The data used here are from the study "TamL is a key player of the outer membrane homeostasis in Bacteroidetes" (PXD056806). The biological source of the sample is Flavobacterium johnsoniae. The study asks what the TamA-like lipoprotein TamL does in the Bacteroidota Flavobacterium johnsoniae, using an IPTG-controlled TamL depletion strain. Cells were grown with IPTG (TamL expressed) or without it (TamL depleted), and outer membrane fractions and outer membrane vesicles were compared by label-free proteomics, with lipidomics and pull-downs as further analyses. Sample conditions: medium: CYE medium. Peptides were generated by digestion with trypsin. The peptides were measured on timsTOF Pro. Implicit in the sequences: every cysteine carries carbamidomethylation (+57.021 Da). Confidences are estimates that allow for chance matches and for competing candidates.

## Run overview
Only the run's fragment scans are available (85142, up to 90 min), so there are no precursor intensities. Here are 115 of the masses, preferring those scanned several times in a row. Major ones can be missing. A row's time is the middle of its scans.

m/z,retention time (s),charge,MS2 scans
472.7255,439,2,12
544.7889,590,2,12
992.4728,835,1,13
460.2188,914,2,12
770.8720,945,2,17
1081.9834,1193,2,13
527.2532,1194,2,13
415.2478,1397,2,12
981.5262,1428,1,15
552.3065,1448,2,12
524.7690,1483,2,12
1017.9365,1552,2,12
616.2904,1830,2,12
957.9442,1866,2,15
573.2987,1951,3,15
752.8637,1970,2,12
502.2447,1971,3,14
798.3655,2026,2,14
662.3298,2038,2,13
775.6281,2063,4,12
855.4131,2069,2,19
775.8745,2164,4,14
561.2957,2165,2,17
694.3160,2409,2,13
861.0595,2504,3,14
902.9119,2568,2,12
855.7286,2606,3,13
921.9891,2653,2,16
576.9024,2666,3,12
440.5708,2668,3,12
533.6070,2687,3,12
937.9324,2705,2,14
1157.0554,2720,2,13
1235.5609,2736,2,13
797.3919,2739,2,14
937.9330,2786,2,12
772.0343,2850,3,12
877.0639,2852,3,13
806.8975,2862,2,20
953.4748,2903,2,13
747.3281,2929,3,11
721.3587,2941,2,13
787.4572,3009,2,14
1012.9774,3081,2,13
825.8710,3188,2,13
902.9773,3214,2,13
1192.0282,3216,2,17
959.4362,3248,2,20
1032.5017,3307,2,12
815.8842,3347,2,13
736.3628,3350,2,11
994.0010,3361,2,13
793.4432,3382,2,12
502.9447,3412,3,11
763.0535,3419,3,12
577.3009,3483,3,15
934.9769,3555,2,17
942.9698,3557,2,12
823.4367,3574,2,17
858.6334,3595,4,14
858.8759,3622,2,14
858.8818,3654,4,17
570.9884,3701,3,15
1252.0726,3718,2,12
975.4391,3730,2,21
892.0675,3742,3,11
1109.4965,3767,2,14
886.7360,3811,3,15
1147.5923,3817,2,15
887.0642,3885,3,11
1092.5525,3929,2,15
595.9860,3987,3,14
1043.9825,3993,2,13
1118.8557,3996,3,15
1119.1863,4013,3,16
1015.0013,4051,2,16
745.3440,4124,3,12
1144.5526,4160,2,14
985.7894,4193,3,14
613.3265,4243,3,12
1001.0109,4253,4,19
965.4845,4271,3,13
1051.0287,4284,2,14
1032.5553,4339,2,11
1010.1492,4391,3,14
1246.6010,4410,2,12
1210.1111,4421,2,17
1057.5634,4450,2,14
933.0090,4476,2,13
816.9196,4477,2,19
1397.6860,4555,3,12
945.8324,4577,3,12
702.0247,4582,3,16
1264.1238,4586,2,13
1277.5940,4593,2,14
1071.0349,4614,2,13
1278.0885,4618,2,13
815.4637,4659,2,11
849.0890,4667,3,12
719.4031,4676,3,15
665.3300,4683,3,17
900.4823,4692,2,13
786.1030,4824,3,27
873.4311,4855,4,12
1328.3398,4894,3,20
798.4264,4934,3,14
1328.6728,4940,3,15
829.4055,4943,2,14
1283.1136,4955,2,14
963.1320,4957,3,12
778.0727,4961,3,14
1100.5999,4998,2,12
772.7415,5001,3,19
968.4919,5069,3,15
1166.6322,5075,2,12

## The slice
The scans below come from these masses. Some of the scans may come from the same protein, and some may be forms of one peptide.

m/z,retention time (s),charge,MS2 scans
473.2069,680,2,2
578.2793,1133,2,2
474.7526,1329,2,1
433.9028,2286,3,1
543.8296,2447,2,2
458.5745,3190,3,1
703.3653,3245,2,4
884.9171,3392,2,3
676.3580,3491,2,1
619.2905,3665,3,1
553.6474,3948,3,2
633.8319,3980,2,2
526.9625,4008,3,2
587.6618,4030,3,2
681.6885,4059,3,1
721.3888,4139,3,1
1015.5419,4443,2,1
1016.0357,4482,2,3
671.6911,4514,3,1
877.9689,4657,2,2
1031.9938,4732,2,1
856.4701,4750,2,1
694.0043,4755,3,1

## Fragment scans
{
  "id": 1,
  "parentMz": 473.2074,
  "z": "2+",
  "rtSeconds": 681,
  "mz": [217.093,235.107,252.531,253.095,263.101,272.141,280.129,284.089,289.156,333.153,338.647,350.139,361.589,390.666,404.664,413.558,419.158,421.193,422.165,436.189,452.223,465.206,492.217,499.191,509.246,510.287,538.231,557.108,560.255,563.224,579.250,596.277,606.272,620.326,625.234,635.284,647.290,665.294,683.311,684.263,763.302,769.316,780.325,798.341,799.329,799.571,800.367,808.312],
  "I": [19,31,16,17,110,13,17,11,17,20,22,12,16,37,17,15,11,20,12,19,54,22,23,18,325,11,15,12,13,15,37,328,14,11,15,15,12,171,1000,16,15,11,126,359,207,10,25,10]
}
Interpretation: FDSSGYNR (secure)
From: SusC-like TonB-dependent receptor (Fjoh_1405, A5FK31)
Fragment annotation: y2 at 289.156, y3 at 452.223, y4 at 509.246, y5 at 596.277, y6 at 683.311, y7 at 798.341, b2 at 263.101, b3 at 350.139, y2-NH3 at 272.141, y4-NH3 at 492.217, y5-NH3 at 579.250, y6-H2O at 665.294, y6-H2O(2+) at 333.153, y7-H2O at 780.325, y7-H2O(2+) at 390.666, b4-H2O at 419.158, a2 at 235.107, int. SGYN at 422.165

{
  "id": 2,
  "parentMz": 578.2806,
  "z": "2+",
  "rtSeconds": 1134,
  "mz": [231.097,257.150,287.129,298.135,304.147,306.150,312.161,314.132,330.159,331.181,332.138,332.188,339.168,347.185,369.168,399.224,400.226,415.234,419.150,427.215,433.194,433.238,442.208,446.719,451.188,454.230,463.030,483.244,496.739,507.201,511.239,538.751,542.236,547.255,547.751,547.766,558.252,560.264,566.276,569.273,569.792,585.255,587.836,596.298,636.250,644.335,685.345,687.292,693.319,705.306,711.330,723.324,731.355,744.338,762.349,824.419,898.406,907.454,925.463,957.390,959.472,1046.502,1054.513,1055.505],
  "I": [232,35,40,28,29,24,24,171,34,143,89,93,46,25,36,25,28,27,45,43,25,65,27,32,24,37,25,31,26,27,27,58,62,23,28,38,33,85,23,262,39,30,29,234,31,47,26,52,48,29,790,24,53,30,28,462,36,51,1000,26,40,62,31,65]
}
Interpretation: TETIDYTGQK (secure)
From: SusC-like TonB-dependent receptor (Fjoh_1405, A5FK31)
Fragment annotation: y3 at 332.188, y4 at 433.238, y5 at 596.298, y6 at 711.330, y7 at 824.419, y8 at 925.463, y9 at 1054.513, b2 at 231.097, b5 at 560.264, b6 at 723.324, y4-H2O at 415.234, y6-H2O at 693.319, y8-H2O at 907.454, y8-H2O(2+) at 454.230, b3-H2O at 314.132, b4-H2O at 427.215, b5-H2O at 542.236, b6-H2O at 705.306, a3 at 304.147, precursor-H2O(2+) at 569.273

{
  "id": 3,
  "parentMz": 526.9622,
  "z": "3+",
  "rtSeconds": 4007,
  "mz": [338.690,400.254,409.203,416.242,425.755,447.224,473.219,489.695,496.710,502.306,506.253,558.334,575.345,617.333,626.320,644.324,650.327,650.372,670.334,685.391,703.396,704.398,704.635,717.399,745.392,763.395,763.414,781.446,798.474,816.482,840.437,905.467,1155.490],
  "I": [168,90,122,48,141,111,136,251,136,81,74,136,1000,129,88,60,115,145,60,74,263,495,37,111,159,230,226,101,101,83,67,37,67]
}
Interpretation: TKGLEFSLQSDIIK (probable)
From: SusC-like TonB-dependent receptor (Fjoh_1405, A5FK31)
Fragment annotation: y5 at 575.345, y6 at 703.396, y7 at 816.482, b4 at 400.254, b6(2+) at 338.690, b7 at 763.395, y6-H2O at 685.391, y7-H2O at 798.474, b7-H2O at 745.392, int. GLEF at 447.224

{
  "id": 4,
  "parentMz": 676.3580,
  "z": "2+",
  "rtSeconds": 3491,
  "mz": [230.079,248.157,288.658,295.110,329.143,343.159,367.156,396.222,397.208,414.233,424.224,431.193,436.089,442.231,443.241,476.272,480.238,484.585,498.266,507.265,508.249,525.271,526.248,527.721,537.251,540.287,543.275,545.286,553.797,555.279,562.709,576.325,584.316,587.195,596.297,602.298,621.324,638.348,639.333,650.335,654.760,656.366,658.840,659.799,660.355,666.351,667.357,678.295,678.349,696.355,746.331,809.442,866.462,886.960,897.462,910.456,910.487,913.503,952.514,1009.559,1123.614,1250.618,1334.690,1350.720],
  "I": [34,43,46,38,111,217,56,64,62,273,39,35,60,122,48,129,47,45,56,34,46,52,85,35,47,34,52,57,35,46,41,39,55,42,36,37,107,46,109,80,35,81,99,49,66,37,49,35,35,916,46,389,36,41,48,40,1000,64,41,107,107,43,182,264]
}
Interpretation: LDNVTLGYTLDK (secure)
From: SusC-like TonB-dependent receptor (Fjoh_1405, A5FK31)
Fragment annotation: y4 at 476.272, y5 at 639.333, y6 at 696.355, y7 at 809.442, y8 at 910.487, y9 at 1009.559, y10 at 1123.614, b3 at 343.159, b4 at 442.231, b5 at 543.275, b6 at 656.366, y5-H2O at 621.324, y6-H2O at 678.349, y7-H2O(2+) at 396.222, y10-NH3(2+) at 553.797, b4-H2O at 424.224, b5-H2O at 525.271, b5-NH3 at 526.248, b6-H2O at 638.348, a4 at 414.233, precursor-H2O(2+) at 667.357, int. DN at 230.079

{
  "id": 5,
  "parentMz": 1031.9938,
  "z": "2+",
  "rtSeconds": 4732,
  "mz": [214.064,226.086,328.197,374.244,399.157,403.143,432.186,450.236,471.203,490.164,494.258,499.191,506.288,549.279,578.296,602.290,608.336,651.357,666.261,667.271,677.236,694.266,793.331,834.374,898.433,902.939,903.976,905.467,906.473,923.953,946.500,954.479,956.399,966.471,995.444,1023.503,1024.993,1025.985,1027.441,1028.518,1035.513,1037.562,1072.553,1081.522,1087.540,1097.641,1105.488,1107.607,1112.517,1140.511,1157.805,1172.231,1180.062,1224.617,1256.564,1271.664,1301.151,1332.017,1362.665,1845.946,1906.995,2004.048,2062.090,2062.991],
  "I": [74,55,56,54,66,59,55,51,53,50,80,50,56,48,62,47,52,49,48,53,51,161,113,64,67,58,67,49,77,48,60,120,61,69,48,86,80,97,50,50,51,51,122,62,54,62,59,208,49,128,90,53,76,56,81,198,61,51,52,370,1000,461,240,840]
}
Interpretation: NQCSGFVYAISVADQYIK (probable)
From: Beta-ketoacyl-[acyl-carrier-protein] synthase III (fabH, A0A1M5KWA8)
Fragment annotation: y10 at 1107.607, b3 at 403.143, b4 at 490.164, b6 at 694.266, b7 at 793.331, b8 at 956.399, b9 at 1027.441, b10 at 1140.511, y8-H2O at 905.467, y8-NH3 at 906.473, y17-NH3(2+) at 966.471, b2-NH3 at 226.086, b6-NH3 at 677.236, a10 at 1112.517, precursor-NH3(2+) at 1023.503, precursor at 2062.991

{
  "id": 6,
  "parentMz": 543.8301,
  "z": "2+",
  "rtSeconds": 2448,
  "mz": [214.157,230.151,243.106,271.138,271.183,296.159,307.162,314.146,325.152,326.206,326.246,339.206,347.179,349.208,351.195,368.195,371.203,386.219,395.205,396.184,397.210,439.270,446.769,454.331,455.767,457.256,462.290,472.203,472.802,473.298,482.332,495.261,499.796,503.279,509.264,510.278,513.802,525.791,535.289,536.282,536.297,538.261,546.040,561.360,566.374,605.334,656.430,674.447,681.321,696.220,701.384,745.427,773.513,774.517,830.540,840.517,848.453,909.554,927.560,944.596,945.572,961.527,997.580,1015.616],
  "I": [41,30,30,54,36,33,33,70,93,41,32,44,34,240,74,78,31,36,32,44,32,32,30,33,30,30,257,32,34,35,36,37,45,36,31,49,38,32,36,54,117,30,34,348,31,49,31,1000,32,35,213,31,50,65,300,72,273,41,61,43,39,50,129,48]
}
Interpretation: AANGVIVITTK (secure)
From: SusC-like TonB-dependent receptor (Fjoh_1405, A5FK31)
Fragment annotation: y3 at 349.208, y4 at 462.290, y5 at 561.360, y6 at 674.447, y7 at 773.513, y8 at 830.540, y10 at 1015.616, b4 at 314.146, y2-H2O at 230.151, y6-H2O at 656.430, y9-NH3 at 927.560, y10-NH3(2+) at 499.796, b5-H2O at 395.205, b5-NH3 at 396.184, int. NGV at 271.138, int. IVI at 326.246

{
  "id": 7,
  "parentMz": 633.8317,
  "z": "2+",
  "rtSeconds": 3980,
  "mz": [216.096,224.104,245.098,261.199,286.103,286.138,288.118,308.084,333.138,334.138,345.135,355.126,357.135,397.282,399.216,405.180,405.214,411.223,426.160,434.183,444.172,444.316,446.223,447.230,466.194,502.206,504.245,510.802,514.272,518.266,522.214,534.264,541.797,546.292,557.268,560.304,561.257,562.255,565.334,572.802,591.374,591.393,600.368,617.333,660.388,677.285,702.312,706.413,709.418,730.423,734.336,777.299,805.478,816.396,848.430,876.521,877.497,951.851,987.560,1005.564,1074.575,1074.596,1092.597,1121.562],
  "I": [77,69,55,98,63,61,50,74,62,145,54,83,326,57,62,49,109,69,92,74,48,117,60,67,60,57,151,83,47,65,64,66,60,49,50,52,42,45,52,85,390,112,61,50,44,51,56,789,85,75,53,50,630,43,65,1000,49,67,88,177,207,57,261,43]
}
Interpretation: SSSEAVDFALLK (secure)
From: Ribonuclease G (SAMN05444388_101402, A0A1M5GG77)
Fragment annotation: y4 at 444.316, y5 at 591.393, y6 at 706.413, y7 at 805.478, y8 at 876.521, y9 at 1005.564, y10 at 1092.597, b6 at 561.257, y9-H2O at 987.560, y10-H2O at 1074.575, b5-H2O at 444.172, int. SEA at 288.118, int. DFA at 334.138

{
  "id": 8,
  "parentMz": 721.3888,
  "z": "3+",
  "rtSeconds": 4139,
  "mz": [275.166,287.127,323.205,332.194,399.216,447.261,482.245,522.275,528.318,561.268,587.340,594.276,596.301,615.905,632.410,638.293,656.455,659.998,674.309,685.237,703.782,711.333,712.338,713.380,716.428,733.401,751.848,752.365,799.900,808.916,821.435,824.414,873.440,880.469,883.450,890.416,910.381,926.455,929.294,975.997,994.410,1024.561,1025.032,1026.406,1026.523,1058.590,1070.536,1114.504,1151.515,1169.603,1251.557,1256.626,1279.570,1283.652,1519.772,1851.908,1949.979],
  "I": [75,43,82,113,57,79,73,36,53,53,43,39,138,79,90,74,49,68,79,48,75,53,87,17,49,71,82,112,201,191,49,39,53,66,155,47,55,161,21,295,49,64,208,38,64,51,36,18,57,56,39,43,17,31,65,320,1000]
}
Against scan 2, the neutral mass is about 1006.60 Da heavier. Shared peaks include that scan's y3, y5, y6 and y7.
Interpretation: IVVSFIGYKTETIDYTGQK (secure)
From: SusC-like TonB-dependent receptor (Fjoh_1405, A5FK31)
Fragment annotation: y2 at 275.166, y3 at 332.194, y5 at 596.301, y6 at 711.333, y7 at 824.414, y11 at 1283.652, y13(2+) at 752.365, y14(2+) at 808.916, y17 at 1949.979, y18(2+) at 1025.032, b7 at 716.428, y14-H2O(2+) at 799.900, y15-H2O(2+) at 873.440, b5-H2O at 528.318, int. VSFI at 447.261

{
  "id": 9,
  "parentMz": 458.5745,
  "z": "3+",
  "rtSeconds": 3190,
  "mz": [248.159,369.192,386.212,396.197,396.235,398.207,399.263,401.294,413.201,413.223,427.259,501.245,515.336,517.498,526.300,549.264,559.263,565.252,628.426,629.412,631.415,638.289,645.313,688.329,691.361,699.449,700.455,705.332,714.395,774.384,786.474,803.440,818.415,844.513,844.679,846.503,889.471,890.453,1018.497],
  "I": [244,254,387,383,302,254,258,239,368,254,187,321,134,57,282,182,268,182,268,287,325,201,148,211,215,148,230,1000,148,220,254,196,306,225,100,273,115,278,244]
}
Interpretation: IELEALEYHTR (probable)
From: Transcriptional regulator, TetR family (SAMN05444388_101685, A0A1M5H387)
Fragment annotation: y3 at 413.223, y5 at 705.332, y6 at 818.415, y8 at 1018.497, y3-NH3 at 396.197, y4-NH3 at 559.263, y8-NH3(2+) at 501.245

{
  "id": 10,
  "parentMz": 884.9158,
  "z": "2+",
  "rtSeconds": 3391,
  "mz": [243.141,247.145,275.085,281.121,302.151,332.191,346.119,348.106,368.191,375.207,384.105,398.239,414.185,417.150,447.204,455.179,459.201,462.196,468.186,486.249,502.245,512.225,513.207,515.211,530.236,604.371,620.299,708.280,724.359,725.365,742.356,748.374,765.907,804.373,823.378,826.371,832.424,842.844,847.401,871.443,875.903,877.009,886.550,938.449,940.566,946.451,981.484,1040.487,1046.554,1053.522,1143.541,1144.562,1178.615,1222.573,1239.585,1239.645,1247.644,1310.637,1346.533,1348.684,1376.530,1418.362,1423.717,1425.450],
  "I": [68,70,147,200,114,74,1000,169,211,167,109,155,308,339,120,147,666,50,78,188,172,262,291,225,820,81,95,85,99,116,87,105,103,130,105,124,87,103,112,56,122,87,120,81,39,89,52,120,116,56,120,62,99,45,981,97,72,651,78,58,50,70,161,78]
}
Interpretation: CNAIAPGFIETEM(ox)TAK (probable)
From: 3-oxoacyl-[acyl-carrier-protein] reductase (SAMN05444388_11097, A0A1M5SSH6)
Fragment annotation: y8 at 938.449, y11 at 1239.585, y11(2+) at 620.299, y12 at 1310.637, y13 at 1423.717, b2 at 275.085, b3 at 346.119, b4 at 459.201, b5 at 530.236, y11-NH3 at 1222.573, b5-H2O at 512.225, b5-NH3 at 513.207, a5 at 502.245, precursor-H2O(2+) at 875.903, int. PGF at 302.151

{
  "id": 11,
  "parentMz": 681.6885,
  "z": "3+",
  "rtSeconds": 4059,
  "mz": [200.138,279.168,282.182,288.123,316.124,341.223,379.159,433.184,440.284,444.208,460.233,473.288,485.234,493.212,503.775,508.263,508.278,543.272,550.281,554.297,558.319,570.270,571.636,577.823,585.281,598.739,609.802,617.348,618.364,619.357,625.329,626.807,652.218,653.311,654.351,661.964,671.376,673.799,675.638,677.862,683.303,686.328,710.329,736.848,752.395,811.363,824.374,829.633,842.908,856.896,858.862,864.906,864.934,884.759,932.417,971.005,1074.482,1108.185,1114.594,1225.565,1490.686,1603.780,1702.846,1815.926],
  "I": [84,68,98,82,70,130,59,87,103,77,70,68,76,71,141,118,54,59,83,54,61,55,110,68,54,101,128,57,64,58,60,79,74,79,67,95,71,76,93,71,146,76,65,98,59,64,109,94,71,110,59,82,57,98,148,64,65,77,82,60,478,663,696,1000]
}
Interpretation: NILVIGSEVHSTGLDMTTR (probable)
From: Beta-ketoacyl-[acyl-carrier-protein] synthase III (fabH, A0A1M5KWA8)
Fragment annotation: y4 at 508.263, y14 at 1490.686, y15 at 1603.780, y16 at 1702.846, y17 at 1815.926, b3 at 341.223, b4 at 440.284, b13(2+) at 654.351, y14-H2O(2+) at 736.848, y16-H2O(2+) at 842.908, a2 at 200.138

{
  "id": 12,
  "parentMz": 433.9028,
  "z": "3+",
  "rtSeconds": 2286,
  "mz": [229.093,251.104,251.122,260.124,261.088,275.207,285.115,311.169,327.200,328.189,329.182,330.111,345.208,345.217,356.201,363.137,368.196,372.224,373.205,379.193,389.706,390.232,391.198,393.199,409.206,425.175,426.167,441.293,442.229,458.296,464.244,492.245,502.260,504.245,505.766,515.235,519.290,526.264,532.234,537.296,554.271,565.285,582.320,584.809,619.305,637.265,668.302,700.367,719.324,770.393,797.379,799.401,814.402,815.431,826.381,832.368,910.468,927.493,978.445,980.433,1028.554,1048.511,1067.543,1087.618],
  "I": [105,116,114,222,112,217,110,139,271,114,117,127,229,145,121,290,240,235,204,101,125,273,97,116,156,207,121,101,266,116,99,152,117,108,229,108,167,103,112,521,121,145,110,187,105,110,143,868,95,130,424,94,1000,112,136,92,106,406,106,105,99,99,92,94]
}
Interpretation: ITGTLNYFDKK (uncertain); else ITGTINYFDKK (uncertain)
Leucine and isoleucine cannot be told apart here.
From: SusC-like TonB-dependent receptor (Fjoh_1405, A5FK31)
Fragment annotation for the first candidate: y2 at 275.207, y3 at 390.232, y4 at 537.296, y5 at 700.367, y6 at 814.402, y7 at 927.493, y7(2+) at 464.244, y8 at 1028.554, b4 at 373.205, b8 at 910.468, y3-H2O at 372.224, y4-H2O at 519.290, y6-NH3 at 797.379, y8-H2O(2+) at 505.766, y9-H2O at 1067.543, y10-H2O(2+) at 584.809, b6-H2O at 582.320, a4 at 345.208, int. TGT at 260.124, int. TLN-H2O at 311.169, int. TLN at 329.182, int. LNY at 391.198, int. YFD at 426.167, int. TLNY at 492.245

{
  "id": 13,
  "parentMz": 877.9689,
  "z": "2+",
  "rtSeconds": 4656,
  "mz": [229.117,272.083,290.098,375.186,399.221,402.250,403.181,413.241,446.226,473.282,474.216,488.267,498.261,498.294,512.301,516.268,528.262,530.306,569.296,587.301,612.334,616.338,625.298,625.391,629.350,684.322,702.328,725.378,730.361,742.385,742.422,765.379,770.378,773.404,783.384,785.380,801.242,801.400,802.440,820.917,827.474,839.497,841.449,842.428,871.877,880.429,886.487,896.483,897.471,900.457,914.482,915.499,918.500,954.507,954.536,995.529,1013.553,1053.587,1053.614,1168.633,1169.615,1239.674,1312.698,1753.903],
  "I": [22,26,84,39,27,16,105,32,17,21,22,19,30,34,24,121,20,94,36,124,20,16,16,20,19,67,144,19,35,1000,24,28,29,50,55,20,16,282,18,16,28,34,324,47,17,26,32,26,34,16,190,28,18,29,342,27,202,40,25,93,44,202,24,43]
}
Interpretation: SSDLLADVLVPDGANLR (secure)
From: SusC-like TonB-dependent receptor (Fjoh_1405, A5FK31)
Fragment annotation: y3 at 402.250, y4 at 473.282, y5 at 530.306, y7 at 742.385, y8 at 841.449, y9 at 954.536, y10 at 1053.614, y11 at 1168.633, y12 at 1239.674, b3 at 290.098, b4 at 403.181, b5 at 516.268, b6 at 587.301, b7 at 702.328, b8 at 801.400, b9 at 914.482, b10 at 1013.553, b3-H2O at 272.083, b5-H2O at 498.261, b6-H2O at 569.296, b7-H2O at 684.322, b8-H2O at 783.384, b9-H2O at 896.483, b10-H2O at 995.529, a4 at 375.186, a8 at 773.404, a9 at 886.487, int. DL at 229.117, int. LADV at 399.221, int. DLLA at 413.241

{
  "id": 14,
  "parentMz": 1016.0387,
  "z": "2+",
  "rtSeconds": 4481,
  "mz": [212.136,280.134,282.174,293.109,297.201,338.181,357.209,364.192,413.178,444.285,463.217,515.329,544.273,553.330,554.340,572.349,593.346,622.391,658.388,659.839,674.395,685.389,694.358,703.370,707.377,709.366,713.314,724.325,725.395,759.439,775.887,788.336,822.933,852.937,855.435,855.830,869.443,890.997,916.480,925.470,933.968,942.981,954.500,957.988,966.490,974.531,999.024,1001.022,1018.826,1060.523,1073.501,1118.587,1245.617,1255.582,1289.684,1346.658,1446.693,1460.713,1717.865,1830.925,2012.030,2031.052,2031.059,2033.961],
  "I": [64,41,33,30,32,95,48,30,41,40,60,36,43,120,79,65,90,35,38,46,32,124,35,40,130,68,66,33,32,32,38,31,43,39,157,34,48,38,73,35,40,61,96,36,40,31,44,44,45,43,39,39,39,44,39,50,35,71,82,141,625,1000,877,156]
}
Interpretation: VTLGTVNTQYVFN(deam)GVVYR (favoured)
From: SusC-like TonB-dependent receptor (Fjoh_1405, A5FK31), if the peptide is right
Fragment annotation: y2 at 338.181, y5 at 593.346, y7 at 855.435, y8 at 954.500, y10 at 1245.617, y11 at 1346.658, y12 at 1460.713, y15 at 1717.865, y16 at 1830.925, y17(2+) at 966.490, b7 at 685.389, y17-NH3(2+) at 957.988, b6-H2O at 553.330, b10-NH3 at 1060.523, precursor at 2031.052

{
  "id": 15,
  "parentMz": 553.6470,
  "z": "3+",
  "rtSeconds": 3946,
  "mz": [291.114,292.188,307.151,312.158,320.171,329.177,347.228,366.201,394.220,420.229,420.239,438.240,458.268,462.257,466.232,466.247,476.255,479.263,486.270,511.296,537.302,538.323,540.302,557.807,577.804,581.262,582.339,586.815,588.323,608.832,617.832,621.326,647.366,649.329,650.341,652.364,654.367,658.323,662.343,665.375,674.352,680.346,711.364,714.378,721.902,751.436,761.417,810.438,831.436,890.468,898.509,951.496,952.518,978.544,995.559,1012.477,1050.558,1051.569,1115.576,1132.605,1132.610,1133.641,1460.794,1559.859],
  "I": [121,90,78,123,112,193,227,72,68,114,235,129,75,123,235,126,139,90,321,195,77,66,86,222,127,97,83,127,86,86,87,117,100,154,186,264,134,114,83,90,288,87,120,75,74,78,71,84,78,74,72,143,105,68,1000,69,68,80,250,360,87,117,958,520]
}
Interpretation: VVLNTHPFVAAYLSK (secure)
From: Ribonuclease G (SAMN05444388_101402, A0A1M5GG77)
Fragment annotation: y3 at 347.228, y6 at 652.364, y7 at 751.436, y8 at 898.509, y9 at 995.559, y10 at 1132.610, y12(2+) at 674.352, y13 at 1460.794, y14 at 1559.859, b7 at 761.417, y9-NH3 at 978.544, y10-NH3 at 1115.576, y10-H2O(2+) at 557.807, y11-NH3(2+) at 608.832, y13-H2O(2+) at 721.902, int. PFVAA at 486.270, int. PFVAAY at 649.329

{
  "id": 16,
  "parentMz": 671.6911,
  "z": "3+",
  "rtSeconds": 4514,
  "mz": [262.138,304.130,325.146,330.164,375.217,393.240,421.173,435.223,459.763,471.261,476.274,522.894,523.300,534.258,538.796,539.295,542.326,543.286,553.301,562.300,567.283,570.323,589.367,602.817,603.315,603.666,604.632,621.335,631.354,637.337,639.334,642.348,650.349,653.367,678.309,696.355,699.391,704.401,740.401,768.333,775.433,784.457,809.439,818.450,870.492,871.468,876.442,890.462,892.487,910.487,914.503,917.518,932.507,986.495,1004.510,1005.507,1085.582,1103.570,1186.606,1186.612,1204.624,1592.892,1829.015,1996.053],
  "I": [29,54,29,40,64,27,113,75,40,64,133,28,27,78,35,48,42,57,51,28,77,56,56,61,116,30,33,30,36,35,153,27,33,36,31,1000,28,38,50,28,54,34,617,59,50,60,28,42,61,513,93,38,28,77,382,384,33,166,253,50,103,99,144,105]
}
Relative to scan 4, the neutral mass is about 661.35 Da heavier. Shared peaks include scan 4's y4, y5, y6, y7 and y8. Moved by the same mass: scan 4's b3 to 1004.510 (b9 here), b4 to 1103.570 (b10 here), b5 to 1204.624 (b11 here).
Interpretation: DASFIKLDNVTLGYTLDK (secure)
From: SusC-like TonB-dependent receptor (Fjoh_1405, A5FK31)
Fragment annotation: y2 at 262.138, y3 at 375.217, y4 at 476.274, y5 at 639.334, y6 at 696.355, y7 at 809.439, y8 at 910.487, y10(2+) at 562.300, y13(2+) at 740.401, y14 at 1592.892, y15(2+) at 870.492, b4 at 421.173, b5 at 534.258, b7 at 775.433, b8 at 890.462, b9 at 1004.510, b10 at 1103.570, b11 at 1204.624, b11(2+) at 602.817, y5-H2O at 621.335, y8-H2O at 892.487, y10-H2O(2+) at 553.301, b9-H2O at 986.495, b10-H2O at 1085.582, b10-H2O(2+) at 543.286, b11-H2O at 1186.612, b12-H2O(2+) at 650.349, int. TLD at 330.164, int. TLGY at 435.223, b9+i at 1005.507

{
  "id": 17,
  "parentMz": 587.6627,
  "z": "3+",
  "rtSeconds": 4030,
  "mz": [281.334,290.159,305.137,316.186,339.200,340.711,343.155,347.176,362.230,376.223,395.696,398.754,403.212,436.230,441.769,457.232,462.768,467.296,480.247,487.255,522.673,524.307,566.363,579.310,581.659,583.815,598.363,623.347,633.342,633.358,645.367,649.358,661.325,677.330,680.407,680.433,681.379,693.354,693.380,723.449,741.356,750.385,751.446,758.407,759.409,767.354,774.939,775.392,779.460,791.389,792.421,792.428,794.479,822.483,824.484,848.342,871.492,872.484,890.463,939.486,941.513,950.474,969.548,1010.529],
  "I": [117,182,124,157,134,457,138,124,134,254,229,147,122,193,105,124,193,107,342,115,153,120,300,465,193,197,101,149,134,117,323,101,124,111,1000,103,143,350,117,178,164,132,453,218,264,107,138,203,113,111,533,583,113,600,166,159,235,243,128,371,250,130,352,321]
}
Interpretation: KPVAGLNAAFVNVGFEK (secure)
From: Ribonuclease G (SAMN05444388_101402, A0A1M5GG77)
Fragment annotation: y4 at 480.247, y5 at 579.310, y5(2+) at 290.159, y6 at 693.354, y6(2+) at 347.176, y7 at 792.428, y8 at 939.486, y9 at 1010.529, b6 at 566.363, b7 at 680.407, b7(2+) at 340.711, b8 at 751.446, b8(2+) at 376.223, b9 at 822.483, b10 at 969.548, y7-NH3 at 775.392, y15-H2O(2+) at 759.409, a8 at 723.449, precursor-H2O(3+) at 581.659

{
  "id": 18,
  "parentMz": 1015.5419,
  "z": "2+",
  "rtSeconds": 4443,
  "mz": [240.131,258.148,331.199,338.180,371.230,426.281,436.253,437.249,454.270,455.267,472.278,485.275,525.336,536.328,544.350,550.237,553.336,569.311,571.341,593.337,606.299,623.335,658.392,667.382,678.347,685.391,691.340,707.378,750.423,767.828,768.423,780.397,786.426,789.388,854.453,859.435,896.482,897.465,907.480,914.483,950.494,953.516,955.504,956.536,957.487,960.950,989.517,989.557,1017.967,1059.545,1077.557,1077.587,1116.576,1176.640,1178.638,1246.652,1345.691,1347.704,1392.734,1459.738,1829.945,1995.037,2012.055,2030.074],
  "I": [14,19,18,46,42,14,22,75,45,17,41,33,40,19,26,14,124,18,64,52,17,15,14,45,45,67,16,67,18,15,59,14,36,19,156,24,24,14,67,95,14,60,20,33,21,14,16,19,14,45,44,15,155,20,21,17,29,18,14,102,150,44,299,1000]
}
Interpretation: VTLGTVNTQYVFNGVVYR (secure)
From: SusC-like TonB-dependent receptor (Fjoh_1405, A5FK31)
Fragment annotation: y2 at 338.180, y3 at 437.249, y4 at 536.328, y5 at 593.337, y6 at 707.378, y7 at 854.453, y8 at 953.516, y9 at 1116.576, y11 at 1345.691, y12 at 1459.738, y16 at 1829.945, b4 at 371.230, b5 at 472.278, b6 at 571.341, b7 at 685.391, b8 at 786.426, b9 at 914.483, b10 at 1077.557, b11 at 1176.640, y17-NH3(2+) at 957.487, b5-H2O at 454.270, b6-H2O at 553.336, b7-H2O at 667.382, b8-H2O at 768.423, b9-H2O at 896.482, b9-NH3 at 897.465, b10-H2O at 1059.545, precursor at 2030.074

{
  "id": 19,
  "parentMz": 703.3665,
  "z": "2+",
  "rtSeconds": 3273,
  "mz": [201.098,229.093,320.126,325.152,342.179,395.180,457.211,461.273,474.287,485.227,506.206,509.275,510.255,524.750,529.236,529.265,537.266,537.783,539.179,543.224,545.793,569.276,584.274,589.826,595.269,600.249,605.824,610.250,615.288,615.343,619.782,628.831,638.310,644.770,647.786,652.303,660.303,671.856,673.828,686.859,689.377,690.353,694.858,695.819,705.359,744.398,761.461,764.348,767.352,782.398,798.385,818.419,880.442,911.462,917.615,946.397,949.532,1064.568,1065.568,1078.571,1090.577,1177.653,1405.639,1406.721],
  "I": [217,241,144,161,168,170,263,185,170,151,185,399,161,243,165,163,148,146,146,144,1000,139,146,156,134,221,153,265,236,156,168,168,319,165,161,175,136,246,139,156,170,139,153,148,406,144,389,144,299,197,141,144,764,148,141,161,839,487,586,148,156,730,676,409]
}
Interpretation: NNIDTSPIYQLK (probable)
From: Transcriptional regulator, TetR family (SAMN05444388_101685, A0A1M5H387)
Fragment annotation: y6 at 761.461, y8 at 949.532, y9 at 1064.568, y10 at 1177.653, b2 at 229.093, b3 at 342.179, b4 at 457.211, b3-NH3 at 325.152, a2 at 201.098, precursor-NH3(2+) at 694.858, y9+i at 1065.568

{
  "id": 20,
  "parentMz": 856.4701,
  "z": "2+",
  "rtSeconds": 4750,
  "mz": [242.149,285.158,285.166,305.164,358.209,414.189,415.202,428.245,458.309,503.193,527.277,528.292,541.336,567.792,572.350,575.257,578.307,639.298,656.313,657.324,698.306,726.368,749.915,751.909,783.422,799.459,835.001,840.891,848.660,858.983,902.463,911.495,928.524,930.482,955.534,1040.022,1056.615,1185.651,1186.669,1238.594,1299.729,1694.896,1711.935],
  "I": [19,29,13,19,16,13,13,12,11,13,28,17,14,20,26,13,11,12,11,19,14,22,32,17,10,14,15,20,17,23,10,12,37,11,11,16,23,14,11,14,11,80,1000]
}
Interpretation: NVAELEKDLQNLLGR (probable)
From: Ribonuclease G (SAMN05444388_101402, A0A1M5GG77)
Fragment annotation: y4 at 458.309, y5 at 572.350, y8 at 928.524, y9 at 1056.615, y10 at 1185.651, y13(2+) at 749.915, y14(2+) at 799.459, b3 at 285.158, b5 at 527.277, b6 at 656.313, y8-NH3 at 911.495, b6-NH3 at 639.298, precursor at 1711.935

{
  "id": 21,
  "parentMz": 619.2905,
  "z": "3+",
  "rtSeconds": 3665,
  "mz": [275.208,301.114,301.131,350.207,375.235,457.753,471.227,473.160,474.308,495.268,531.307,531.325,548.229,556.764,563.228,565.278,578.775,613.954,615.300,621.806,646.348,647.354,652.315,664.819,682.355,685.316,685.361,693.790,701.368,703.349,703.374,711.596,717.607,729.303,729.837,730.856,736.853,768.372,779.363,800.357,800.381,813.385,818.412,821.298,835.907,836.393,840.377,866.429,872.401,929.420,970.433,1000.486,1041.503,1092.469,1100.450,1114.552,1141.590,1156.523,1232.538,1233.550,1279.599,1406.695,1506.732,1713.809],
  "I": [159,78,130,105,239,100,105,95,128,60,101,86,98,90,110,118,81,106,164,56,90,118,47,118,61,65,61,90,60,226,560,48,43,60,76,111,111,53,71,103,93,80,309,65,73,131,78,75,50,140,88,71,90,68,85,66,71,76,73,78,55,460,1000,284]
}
Interpretation: DAYTYLEYHFYDKK (probable)
From: Ribonuclease G (SAMN05444388_101402, A0A1M5GG77)
Fragment annotation: y2 at 275.208, y7 at 1000.486, y8(2+) at 565.278, y9(2+) at 621.806, y10(2+) at 703.349, y11 at 1506.732, y5-H2O at 682.355, y8-NH3(2+) at 556.764, int. HFYD at 563.228

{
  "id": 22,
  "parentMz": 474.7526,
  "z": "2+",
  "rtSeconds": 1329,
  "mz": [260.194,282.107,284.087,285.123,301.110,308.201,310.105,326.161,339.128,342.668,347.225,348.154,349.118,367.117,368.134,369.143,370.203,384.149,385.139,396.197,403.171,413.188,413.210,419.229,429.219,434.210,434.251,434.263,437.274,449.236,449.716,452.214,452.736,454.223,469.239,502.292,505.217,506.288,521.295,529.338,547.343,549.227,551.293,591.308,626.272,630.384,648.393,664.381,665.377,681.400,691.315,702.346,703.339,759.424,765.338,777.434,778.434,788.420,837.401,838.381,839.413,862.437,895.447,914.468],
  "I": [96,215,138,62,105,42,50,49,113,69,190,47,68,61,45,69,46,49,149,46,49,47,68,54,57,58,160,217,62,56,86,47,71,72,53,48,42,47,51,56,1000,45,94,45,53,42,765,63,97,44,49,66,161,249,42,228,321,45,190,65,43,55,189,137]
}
Interpretation: GNETLSSLK (secure)
From: SusC-like TonB-dependent receptor (Fjoh_1405, A5FK31)
Fragment annotation: y2 at 260.194, y3 at 347.225, y4 at 434.263, y5 at 547.343, y6 at 648.393, y7 at 777.434, b3 at 301.110, y5-H2O at 529.338, y6-H2O at 630.384, y7-H2O at 759.424, b3-NH3 at 284.087, b4-H2O at 384.149, b4-NH3 at 385.139

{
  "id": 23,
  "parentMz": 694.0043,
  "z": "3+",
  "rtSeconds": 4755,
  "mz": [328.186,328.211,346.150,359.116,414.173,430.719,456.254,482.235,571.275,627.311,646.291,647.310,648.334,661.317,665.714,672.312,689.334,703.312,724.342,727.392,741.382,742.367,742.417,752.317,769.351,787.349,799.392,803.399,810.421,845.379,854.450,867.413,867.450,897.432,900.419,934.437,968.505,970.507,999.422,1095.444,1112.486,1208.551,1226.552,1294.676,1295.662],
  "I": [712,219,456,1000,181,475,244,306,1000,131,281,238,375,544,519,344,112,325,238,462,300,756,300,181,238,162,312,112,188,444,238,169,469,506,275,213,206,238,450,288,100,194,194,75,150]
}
Interpretation: NEDVITDPDINLQSFFGR (probable)
From: SusC-like TonB-dependent receptor (Fjoh_1405, A5FK31)
Fragment annotation: y6 at 741.382, y7 at 854.450, y8 at 968.505, b3 at 359.116, b5 at 571.275, b6 at 672.312, b7 at 787.349, b9 at 999.422, b11 at 1226.552, y6-NH3 at 724.342, y14-NH3(2+) at 803.399, b7-H2O at 769.351, b11-H2O at 1208.551, int. DVI at 328.186

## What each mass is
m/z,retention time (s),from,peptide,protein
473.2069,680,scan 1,FDSSGYNR,SusC-like TonB-dependent receptor (A5FK31)
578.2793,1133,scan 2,TETIDYTGQK,SusC-like TonB-dependent receptor (A5FK31)
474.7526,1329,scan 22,GNETLSSLK,SusC-like TonB-dependent receptor (A5FK31)
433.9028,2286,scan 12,ITGTLNYFDKK (I or L uncertain),SusC-like TonB-dependent receptor (A5FK31)
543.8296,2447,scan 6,AANGVIVITTK,SusC-like TonB-dependent receptor (A5FK31)
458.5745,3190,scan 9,IELEALEYHTR,"Transcriptional regulator, TetR family (A0A1M5H387)"
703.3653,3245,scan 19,NNIDTSPIYQLK,"Transcriptional regulator, TetR family (A0A1M5H387)"
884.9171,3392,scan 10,CNAIAPGFIETEM(ox)TAK,3-oxoacyl-[acyl-carrier-protein] reductase (A0A1M5SSH6)
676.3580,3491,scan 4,LDNVTLGYTLDK,SusC-like TonB-dependent receptor (A5FK31)
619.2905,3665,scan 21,DAYTYLEYHFYDKK,Ribonuclease G (A0A1M5GG77)
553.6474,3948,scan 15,VVLNTHPFVAAYLSK,Ribonuclease G (A0A1M5GG77)
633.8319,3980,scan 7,SSSEAVDFALLK,Ribonuclease G (A0A1M5GG77)
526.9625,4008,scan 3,TKGLEFSLQSDIIK,SusC-like TonB-dependent receptor (A5FK31)
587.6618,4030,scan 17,KPVAGLNAAFVNVGFEK,Ribonuclease G (A0A1M5GG77)
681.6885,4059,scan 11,NILVIGSEVHSTGLDMTTR,fabH
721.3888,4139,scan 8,IVVSFIGYKTETIDYTGQK,SusC-like TonB-dependent receptor (A5FK31)
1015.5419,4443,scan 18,VTLGTVNTQYVFNGVVYR,SusC-like TonB-dependent receptor (A5FK31)
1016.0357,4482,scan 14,VTLGTVNTQYVFN(deam)GVVYR (uncertain),"SusC-like TonB-dependent receptor (A5FK31), if the peptide is right"
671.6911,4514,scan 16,DASFIKLDNVTLGYTLDK,SusC-like TonB-dependent receptor (A5FK31)
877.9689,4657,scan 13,SSDLLADVLVPDGANLR,SusC-like TonB-dependent receptor (A5FK31)
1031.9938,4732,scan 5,NQCSGFVYAISVADQYIK,fabH
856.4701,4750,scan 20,NVAELEKDLQNLLGR,Ribonuclease G (A0A1M5GG77)
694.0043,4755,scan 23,NEDVITDPDINLQSFFGR,SusC-like TonB-dependent receptor (A5FK31)

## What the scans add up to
- Scans 1, 2, 3, 4, 6, 8, 12, 13, 16, 18, 22 and 23: 12 peptides of SusC-like TonB-dependent receptor (Fjoh_1405, A5FK31). These scans cover residues 71-89, 226-236, 459-466, 547-564, 613-621, 644-661, 693-720, 732-745 and 923-940 of its 993 residues. Scan 14 may belong here too.
- Scans 5 and 11: 2 peptides of Beta-ketoacyl-[acyl-carrier-protein] synthase III (fabH, A0A1M5KWA8). These scans cover residues 112-129 and 135-153 of its 335 residues.
- Scans 7, 15, 17, 20 and 21: 5 peptides of Ribonuclease G (SAMN05444388_101402, A0A1M5GG77). These scans cover residues 38-49, 77-93, 226-240, 487-501 and 524-537 of its 543 residues.
- Scans 9 and 19: 2 peptides of Transcriptional regulator, TetR family (SAMN05444388_101685, A0A1M5H387). These scans cover residues 90-101 and 169-179 of its 199 residues.